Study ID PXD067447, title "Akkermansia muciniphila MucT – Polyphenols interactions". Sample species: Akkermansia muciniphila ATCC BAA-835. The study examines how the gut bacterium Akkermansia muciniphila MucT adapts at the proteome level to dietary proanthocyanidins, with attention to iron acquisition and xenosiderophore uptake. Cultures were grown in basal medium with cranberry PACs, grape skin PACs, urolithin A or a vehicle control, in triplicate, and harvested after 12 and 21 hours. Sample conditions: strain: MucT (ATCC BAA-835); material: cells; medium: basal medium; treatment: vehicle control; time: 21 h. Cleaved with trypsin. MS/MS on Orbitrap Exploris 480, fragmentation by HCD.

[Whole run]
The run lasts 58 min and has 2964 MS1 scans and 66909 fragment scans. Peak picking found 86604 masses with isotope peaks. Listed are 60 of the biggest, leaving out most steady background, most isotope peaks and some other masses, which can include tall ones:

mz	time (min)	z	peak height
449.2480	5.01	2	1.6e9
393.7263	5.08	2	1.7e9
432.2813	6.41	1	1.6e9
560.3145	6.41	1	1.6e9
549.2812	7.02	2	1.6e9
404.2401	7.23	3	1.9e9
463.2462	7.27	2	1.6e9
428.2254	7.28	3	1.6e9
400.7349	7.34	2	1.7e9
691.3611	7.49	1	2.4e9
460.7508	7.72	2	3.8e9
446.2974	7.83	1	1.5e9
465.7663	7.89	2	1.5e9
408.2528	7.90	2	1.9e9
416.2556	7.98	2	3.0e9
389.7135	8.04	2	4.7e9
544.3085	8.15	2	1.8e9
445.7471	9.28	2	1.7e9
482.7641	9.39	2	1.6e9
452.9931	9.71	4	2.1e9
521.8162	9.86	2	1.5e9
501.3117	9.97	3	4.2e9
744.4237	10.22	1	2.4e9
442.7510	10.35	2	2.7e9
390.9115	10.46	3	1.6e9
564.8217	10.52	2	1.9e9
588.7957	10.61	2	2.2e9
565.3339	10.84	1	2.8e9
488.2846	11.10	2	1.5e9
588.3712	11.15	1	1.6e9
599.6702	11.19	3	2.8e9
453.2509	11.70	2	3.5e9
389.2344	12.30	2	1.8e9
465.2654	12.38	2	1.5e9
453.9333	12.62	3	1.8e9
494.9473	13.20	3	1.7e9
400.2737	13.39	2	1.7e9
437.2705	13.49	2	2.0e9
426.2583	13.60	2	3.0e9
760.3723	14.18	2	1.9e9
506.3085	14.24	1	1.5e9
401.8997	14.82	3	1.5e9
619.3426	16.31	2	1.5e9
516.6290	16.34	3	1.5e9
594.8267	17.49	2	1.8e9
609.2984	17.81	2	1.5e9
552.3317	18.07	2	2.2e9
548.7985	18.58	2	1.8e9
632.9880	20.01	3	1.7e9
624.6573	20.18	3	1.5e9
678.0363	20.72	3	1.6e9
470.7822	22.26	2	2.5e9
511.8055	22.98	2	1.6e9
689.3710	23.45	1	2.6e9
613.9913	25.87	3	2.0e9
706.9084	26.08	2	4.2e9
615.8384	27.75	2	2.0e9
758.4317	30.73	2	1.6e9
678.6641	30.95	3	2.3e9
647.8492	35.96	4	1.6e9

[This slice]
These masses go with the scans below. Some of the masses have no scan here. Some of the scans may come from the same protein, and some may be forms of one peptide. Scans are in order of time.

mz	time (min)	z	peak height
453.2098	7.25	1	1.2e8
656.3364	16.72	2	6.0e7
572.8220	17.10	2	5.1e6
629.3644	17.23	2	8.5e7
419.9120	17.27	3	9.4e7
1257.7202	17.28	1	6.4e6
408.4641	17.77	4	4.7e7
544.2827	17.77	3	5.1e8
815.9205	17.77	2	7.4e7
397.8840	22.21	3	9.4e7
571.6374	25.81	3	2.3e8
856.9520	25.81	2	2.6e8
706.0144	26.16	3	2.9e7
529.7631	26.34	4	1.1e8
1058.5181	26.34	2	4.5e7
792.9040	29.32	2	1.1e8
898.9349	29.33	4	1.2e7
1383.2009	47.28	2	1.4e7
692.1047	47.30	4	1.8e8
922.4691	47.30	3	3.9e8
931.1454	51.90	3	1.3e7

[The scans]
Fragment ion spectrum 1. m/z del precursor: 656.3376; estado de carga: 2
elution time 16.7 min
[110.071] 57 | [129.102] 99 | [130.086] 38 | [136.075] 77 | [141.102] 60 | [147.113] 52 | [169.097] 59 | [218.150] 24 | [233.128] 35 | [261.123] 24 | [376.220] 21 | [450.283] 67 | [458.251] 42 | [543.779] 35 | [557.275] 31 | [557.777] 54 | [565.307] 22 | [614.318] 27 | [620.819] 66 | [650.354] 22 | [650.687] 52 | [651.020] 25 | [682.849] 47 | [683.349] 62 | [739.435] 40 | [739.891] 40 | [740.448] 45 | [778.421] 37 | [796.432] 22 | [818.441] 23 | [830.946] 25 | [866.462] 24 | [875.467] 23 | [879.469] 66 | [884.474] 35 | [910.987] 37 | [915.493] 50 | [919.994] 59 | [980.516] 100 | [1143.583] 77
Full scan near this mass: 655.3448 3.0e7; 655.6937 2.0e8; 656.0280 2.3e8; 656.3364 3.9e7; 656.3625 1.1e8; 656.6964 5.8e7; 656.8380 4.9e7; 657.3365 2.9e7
Best match: APYTTNVDFRK
Confidence: 99%
Alternatives: none in contention
Fragment annotation: y1-H2O+ (129.102); y1-NH3+ (130.086); immonium Y (136.075); a2+ (141.102); y1+ (147.113); b2+ (169.097); internal PY-CO (233.128); internal PY (261.123); y3+ (450.283); y4+ (565.307); y10++ (620.819); y6+ (778.421); y7+ (879.469); y8+ (980.516); y9+ (1143.583)

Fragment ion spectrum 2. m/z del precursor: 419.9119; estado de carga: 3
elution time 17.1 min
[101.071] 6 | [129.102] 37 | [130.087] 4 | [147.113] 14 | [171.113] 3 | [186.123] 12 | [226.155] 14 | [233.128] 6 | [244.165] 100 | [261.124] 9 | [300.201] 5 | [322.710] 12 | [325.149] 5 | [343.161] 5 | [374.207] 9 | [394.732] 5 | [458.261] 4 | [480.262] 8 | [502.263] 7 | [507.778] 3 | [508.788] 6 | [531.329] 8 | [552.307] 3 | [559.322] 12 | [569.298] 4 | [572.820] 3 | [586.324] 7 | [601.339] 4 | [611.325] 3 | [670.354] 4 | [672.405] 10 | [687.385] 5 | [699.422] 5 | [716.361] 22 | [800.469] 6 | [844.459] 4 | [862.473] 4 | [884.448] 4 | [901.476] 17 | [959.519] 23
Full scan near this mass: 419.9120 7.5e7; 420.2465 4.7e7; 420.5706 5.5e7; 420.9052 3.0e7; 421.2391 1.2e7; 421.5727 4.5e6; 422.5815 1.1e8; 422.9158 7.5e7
Best match: IGKPYIQVDPK
Confidence: 99%
Alternatives: none in contention
Fragment annotation: immonium Q (101.071); y1-H2O+ (129.102); y1-NH3+ (130.087); y1+ (147.113); b2+ (171.113); internal GK (186.123); y2-H2O+ (226.155); internal PY-CO (233.128); y2+ (244.165); internal PY (261.124); internal QVD (343.161); internal PYI (374.207); y4+ (458.261); y8++ (480.262); internal PYIQ (502.263); b9++ (507.778); a5+ (531.329); b5+ (559.322); y5-NH3+ (569.298); y10++ (572.820); y5+ (586.324); b6+ (672.405); internal PYIQVD (716.361); b7+ (800.469); y7-H2O+ (844.459); y7+ (862.473); y8+ (959.519)

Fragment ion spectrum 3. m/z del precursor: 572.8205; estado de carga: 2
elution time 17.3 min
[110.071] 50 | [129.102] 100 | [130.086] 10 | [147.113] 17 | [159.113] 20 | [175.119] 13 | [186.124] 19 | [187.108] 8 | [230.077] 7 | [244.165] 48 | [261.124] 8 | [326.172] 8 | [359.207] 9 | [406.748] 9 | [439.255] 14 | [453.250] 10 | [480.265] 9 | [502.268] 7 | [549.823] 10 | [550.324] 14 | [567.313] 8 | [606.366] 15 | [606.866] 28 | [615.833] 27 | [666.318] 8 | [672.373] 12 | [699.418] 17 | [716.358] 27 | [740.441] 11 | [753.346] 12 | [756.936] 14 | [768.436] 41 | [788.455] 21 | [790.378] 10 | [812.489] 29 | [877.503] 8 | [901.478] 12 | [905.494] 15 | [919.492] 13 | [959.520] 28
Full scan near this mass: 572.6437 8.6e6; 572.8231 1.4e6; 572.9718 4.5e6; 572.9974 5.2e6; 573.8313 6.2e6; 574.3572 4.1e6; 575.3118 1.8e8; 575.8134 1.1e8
Relative to scan 2, the neutral mass is about 113.09 Da lighter. Recurring here: scan 2's y1+, y2+, y8+ and y8++.
Best match: GKPYIQVDPK
Confidence: 55%
Alternatives: other, 45%
Fragment annotation: y1-H2O+ (129.102); y1-NH3+ (130.086); y1+ (147.113); b2+ (186.124); y2+ (244.165); y8++ (480.265); internal PYIQ (502.268); internal PYIQVD (716.358); b7-H2O+ (768.436); b8+ (901.478); y8+ (959.520)

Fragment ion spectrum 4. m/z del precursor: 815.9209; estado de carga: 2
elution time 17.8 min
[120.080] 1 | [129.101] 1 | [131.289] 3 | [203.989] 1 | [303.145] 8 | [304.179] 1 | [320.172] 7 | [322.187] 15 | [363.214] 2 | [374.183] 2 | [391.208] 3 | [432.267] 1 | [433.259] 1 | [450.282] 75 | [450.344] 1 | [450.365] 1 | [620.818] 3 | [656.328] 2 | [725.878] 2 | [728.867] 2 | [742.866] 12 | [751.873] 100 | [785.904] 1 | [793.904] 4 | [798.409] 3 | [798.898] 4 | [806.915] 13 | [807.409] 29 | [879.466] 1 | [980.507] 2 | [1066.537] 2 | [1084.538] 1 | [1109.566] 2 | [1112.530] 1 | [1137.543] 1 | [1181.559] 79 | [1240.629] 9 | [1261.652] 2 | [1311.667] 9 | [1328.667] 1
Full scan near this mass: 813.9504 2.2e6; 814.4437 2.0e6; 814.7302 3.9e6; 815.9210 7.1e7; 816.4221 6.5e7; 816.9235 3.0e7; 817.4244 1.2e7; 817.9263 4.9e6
Compared with scan 1, this peptide measures about 319.17 Da heavier. The peaks in common include that scan's y3+, y7+, y8+ and y10++.
Best match: YRAPYTTNVDFRK
Confidence: 99%
Alternatives: none in contention
Fragment annotation: immonium F (120.080); y1-H2O+ (129.101); b2-NH3+ (303.145); internal FR (304.179); b2+ (320.172); a3+ (363.214); b3-NH3+ (374.183); b3+ (391.208); y3-NH3+ (433.259); y3+ (450.282); y10++ (620.818); y12-NH3++ (725.878); b12++ (742.866); parent-H2O++ (806.915); parent-NH3++ (807.409); y7+ (879.466); y8+ (980.507); b9+ (1066.537); b10+ (1181.559); y10+ (1240.629); y11+ (1311.667)

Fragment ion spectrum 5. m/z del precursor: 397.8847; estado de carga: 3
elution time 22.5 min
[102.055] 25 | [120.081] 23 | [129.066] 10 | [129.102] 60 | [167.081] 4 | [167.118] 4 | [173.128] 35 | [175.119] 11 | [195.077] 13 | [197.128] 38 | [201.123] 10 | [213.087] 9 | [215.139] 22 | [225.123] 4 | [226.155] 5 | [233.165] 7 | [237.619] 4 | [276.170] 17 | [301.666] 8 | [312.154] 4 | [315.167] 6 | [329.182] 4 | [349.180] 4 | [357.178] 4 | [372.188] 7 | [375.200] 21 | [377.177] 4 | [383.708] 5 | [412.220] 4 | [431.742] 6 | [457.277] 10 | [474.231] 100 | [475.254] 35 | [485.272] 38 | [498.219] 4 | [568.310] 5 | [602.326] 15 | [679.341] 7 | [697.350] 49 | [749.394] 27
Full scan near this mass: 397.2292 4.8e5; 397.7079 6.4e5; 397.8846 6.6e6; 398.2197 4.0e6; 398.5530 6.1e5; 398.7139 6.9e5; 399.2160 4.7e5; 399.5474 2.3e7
Best match: EISIFKPSDR
Confidence: 99%
Alternatives: none in contention
Fragment annotation: a1+ (102.055); immonium F (120.081); internal IS-CO (173.128); y1+ (175.119); internal IS (201.123); a2+ (215.139); b2-H2O+ (225.123); internal KP (226.155); y4++ (237.619); internal FK (276.170); y5++ (301.666); b3-H2O+ (312.154); y6++ (375.200); y3+ (377.177); y7++ (431.742); y4+ (474.231); y8++ (475.254); y5+ (602.326); y6+ (749.394)

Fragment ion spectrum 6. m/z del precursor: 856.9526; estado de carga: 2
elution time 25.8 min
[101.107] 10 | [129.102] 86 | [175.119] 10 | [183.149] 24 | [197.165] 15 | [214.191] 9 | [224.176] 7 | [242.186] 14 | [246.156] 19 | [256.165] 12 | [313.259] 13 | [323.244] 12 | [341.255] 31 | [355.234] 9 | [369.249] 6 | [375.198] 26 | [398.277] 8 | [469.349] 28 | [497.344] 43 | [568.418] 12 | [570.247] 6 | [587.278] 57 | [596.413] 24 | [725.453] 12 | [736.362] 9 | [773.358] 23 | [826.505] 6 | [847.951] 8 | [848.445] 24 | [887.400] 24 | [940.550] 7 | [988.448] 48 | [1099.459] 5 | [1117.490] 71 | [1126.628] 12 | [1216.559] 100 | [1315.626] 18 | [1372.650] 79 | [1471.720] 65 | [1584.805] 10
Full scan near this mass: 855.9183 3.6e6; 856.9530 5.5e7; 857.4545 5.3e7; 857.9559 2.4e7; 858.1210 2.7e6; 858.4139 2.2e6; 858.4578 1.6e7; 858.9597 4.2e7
Best match: KIVGVVETNWPDEAR
Confidence: 99%
Alternatives: none in contention
Fragment annotation: a1+ (101.107); y1+ (175.119); a2+ (214.191); b2-H2O+ (224.176); b2+ (242.186); y2+ (246.156); internal VGV (256.165); a3+ (313.259); b3-H2O+ (323.244); b3+ (341.255); internal VGVV (355.234); internal IVGV (369.249); y3+ (375.198); b4+ (398.277); a5+ (469.349); b5+ (497.344); a6+ (568.418); y5-NH3+ (570.247); y5+ (587.278); b6+ (596.413); b7+ (725.453); y13++ (736.362); y6+ (773.358); b8+ (826.505); parent-H2O++ (847.951); parent-NH3++ (848.445); y7+ (887.400); b9+ (940.550); y8+ (988.448); y9+ (1117.490); b10+ (1126.628); y10+ (1216.559); y11+ (1315.626); y12+ (1372.650); y13+ (1471.720); y14+ (1584.805)

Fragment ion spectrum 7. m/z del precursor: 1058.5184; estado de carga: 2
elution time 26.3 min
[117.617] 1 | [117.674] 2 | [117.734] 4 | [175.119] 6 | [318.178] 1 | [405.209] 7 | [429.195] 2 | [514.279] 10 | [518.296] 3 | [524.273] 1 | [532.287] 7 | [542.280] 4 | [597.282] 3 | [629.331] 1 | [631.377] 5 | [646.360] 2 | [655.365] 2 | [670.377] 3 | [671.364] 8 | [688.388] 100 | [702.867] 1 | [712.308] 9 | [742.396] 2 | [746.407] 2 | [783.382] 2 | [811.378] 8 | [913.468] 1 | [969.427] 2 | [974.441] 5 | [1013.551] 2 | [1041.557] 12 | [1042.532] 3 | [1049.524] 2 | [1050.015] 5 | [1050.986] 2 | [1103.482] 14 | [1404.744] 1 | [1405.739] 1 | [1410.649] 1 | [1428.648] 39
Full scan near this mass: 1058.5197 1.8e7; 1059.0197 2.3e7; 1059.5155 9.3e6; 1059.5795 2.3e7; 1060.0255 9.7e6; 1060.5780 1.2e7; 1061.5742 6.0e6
Best match: SAMGLHDVYEPLDPPYRR
Confidence: 90%
Alternatives: none in contention
Fragment annotation: y1+ (175.119); internal PPYR (514.279); b6+ (597.282); y5-NH3+ (671.364); y5+ (688.388); y11++ (702.867); b7+ (712.308); a8+ (783.382); b8+ (811.378); b9+ (974.441); y8+ (1013.551); b10+ (1103.482); b13-H2O+ (1410.649); b13+ (1428.648)

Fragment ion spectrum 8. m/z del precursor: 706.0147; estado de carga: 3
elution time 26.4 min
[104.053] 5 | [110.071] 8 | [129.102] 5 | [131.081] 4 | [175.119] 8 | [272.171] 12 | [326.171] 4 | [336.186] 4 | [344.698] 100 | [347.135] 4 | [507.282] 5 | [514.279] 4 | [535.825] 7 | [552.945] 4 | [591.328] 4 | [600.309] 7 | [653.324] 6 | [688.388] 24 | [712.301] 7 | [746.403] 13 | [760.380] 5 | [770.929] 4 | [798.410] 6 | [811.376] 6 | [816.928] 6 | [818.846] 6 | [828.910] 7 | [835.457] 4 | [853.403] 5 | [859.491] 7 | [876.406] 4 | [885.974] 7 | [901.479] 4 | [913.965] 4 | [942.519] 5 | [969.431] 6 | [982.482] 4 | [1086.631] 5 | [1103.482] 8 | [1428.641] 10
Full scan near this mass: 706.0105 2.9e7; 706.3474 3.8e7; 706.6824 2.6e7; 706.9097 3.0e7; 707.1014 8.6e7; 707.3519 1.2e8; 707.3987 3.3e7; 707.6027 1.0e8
Same neutral mass as scan 7, in a different charge state and at about the same time. Shared peaks include scan 7's b7+, b8+, b10+, b13+, y1+ and y5+.
Best match: SAMGLHDVYEPLDPPYRR
Confidence: 99%
Alternatives: none in contention
Fragment annotation: immonium M (104.053); immonium H (110.071); a2+ (131.081); y1+ (175.119); internal PLD (326.171); y5-NH3++ (336.186); y5++ (344.698); b4+ (347.135); y8++ (507.282); internal PPYR (514.279); y16+++ (653.324); y5+ (688.388); b7+ (712.301); y12++ (760.380); b8+ (811.376); y13++ (828.910); y15++ (913.965); b10+ (1103.482); b13+ (1428.641)

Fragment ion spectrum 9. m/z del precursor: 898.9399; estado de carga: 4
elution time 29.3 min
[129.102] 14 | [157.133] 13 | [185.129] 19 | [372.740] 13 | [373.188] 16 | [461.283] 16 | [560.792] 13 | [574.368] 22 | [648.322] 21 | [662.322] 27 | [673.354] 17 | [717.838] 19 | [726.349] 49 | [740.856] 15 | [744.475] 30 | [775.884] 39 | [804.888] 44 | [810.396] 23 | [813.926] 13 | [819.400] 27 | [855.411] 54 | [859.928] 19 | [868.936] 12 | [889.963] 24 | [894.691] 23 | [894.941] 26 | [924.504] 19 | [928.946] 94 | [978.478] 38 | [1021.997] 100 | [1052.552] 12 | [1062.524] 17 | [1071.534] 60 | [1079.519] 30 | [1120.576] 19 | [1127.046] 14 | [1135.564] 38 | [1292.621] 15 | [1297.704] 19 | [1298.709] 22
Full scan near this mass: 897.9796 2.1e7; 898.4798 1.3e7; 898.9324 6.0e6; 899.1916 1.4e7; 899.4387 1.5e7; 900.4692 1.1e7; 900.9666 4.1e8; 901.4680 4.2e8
Best match: IAEAEHEKGNPFQVSVFTGASTGDSC[Propionamide]DGILSRAK
Confidence: 40%
Alternatives: other, 60%
Fragment annotation: y1-H2O+ (129.102); a2+ (157.133); b2+ (185.129); y7++ (372.740); internal PFQ (373.188); y4+ (461.283); y10++ (560.792); y5+ (574.368); b12++ (662.322); b13-NH3++ (717.838); b13++ (726.349); y14++ (740.856); y7+ (744.475); b14++ (775.884); y16++ (804.888); b15-H2O++ (810.396); b15++ (819.400); y17++ (855.411); b16-H2O++ (859.928); b16++ (868.936); parent-NH3++++ (894.691); parent-NH3++++ M+1 (894.941); y18++ (928.946); y19++ (978.478); y20++ (1021.997); y21-H2O++ (1062.524); y21++ (1071.534); b10+ (1079.519); y10+ (1120.576); y22-NH3++ (1127.046); y22++ (1135.564); y12+ (1292.621)

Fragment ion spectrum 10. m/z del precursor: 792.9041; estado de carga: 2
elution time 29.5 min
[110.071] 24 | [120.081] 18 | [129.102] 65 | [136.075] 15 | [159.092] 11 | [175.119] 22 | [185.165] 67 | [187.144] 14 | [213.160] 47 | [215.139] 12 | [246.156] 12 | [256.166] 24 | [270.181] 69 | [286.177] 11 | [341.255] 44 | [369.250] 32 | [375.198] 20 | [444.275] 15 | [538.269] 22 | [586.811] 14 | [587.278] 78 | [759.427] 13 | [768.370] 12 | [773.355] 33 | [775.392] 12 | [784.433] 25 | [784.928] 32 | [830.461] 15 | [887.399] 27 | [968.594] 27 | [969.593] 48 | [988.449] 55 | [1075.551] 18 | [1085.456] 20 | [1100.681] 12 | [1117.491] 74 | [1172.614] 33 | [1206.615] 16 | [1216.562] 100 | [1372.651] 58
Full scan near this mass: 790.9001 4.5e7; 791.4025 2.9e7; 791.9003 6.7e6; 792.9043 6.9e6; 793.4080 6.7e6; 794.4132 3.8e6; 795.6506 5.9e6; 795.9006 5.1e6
Against scan 6, the neutral mass is about 128.10 Da lighter. Shared peaks include scan 6's y3+, y5+, y6+, y7+, y8+, y9+, y10+ and y12+. Shifted by that mass: scan 6's b3+ to 213.160 (b2+ here), b4+ to 270.181 (b3+ here), b5+ to 369.250 (b4+ here).
Best match: IVGVVETNWPDEAR
Confidence: 99%
Alternatives: none in contention
Fragment annotation: immonium W (159.092); y1+ (175.119); a2+ (185.165); b2+ (213.160); y2+ (246.156); internal VGV (256.166); b3+ (270.181); a4+ (341.255); b4+ (369.250); y3+ (375.198); y5+ (587.278); y6+ (773.355); y7+ (887.399); y8+ (988.449); y9+ (1117.491); y10+ (1216.562); y12+ (1372.651)

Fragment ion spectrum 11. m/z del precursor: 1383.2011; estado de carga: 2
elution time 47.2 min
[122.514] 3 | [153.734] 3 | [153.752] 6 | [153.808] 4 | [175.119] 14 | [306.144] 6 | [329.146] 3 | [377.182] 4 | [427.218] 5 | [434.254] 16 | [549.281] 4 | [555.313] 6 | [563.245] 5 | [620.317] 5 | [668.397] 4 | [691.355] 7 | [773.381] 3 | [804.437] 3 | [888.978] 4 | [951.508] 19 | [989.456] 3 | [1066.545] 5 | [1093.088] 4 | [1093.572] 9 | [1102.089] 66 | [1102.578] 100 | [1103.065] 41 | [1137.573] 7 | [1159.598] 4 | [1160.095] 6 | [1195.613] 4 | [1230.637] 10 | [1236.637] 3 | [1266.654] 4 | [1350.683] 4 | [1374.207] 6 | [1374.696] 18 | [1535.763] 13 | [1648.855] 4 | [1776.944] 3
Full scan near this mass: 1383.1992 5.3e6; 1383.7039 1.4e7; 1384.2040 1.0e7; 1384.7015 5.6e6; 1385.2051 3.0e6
Best match: SFAAADPLTDKIGQNVADFLAADMKR
Confidence: 99%
Alternatives: none in contention
Fragment annotation: y1+ (175.119); b3+ (306.144); internal AAAD (329.146); b4+ (377.182); internal DPLT (427.218); y3+ (434.254); y4+ (549.281); internal PLTDK (555.313); b6+ (563.245); y5+ (620.317); internal PLTDKI (668.397); y6+ (691.355); b8+ (773.381); y7+ (804.437); y16++ (888.978); y8+ (951.508); b10+ (989.456); y20-NH3++ (1093.572); y20++ (1102.089); y10+ (1137.573); y21++ (1159.598); y21++ M+1 (1160.095); b12+ (1230.637); y11+ (1236.637); y12+ (1350.683); parent-NH3++ (1374.696); y14+ (1535.763); y15+ (1648.855); y16+ (1776.944)

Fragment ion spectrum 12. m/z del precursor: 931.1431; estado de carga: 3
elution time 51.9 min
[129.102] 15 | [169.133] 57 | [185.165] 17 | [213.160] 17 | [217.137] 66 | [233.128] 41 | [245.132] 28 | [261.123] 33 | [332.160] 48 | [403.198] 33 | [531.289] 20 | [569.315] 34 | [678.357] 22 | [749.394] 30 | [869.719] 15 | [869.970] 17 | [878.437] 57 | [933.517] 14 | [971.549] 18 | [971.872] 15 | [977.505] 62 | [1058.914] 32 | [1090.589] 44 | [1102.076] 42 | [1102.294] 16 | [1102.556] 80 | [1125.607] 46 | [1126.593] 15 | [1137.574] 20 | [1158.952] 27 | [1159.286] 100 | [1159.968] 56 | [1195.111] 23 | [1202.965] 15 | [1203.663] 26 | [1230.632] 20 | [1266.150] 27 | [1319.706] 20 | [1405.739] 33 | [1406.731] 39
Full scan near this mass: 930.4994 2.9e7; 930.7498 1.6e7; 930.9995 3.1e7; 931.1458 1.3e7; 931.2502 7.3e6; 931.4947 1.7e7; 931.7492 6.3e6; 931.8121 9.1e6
Best match: no reliable match

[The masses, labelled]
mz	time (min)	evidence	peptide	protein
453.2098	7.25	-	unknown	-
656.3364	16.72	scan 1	APYTTNVDFRK	Succinate CoA transferase (B2UMA1)
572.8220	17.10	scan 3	GKPYIQVDPK (uncertain)	Succinate CoA transferase (B2UMA1), if the peptide is right
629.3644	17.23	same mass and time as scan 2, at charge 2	IGKPYIQVDPK	Succinate CoA transferase (B2UMA1)
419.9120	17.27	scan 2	IGKPYIQVDPK	Succinate CoA transferase (B2UMA1)
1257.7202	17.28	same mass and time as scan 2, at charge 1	IGKPYIQVDPK	Succinate CoA transferase (B2UMA1)
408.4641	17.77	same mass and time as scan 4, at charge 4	YRAPYTTNVDFRK	Succinate CoA transferase (B2UMA1)
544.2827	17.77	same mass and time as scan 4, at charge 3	YRAPYTTNVDFRK	Succinate CoA transferase (B2UMA1)
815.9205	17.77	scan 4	YRAPYTTNVDFRK	Succinate CoA transferase (B2UMA1)
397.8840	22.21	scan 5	EISIFKPSDR	Succinate CoA transferase (B2UMA1)
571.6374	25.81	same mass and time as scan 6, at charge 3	KIVGVVETNWPDEAR	Succinate CoA transferase (B2UMA1)
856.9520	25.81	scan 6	KIVGVVETNWPDEAR	Succinate CoA transferase (B2UMA1)
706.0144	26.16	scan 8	SAMGLHDVYEPLDPPYRR	Succinate CoA transferase (B2UMA1)
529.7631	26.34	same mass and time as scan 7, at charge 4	SAMGLHDVYEPLDPPYRR	Succinate CoA transferase (B2UMA1)
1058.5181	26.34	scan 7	SAMGLHDVYEPLDPPYRR	Succinate CoA transferase (B2UMA1)
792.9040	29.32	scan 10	IVGVVETNWPDEAR	Succinate CoA transferase (B2UMA1)
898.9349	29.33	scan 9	IAEAEHEKGNPFQVSVFTGASTGDSC[Propionamide]DGILSRAK (only a guess)	Succinate CoA transferase (B2UMA1), if the peptide is right
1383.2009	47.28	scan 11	SFAAADPLTDKIGQNVADFLAADMKR	Succinate CoA transferase (B2UMA1)
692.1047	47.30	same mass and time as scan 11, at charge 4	SFAAADPLTDKIGQNVADFLAADMKR	Succinate CoA transferase (B2UMA1)
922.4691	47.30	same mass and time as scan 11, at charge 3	SFAAADPLTDKIGQNVADFLAADMKR	Succinate CoA transferase (B2UMA1)
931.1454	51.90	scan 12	unknown	-

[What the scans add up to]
- Scans 1, 2, 4, 5, 6, 7, 8, 10 and 11: 8 peptides of Succinate CoA transferase (Amuc_0206, B2UMA1). These scans cover residues 79-91 and 166-245 of its 498 residues. Scans 3 and 9 may belong here too.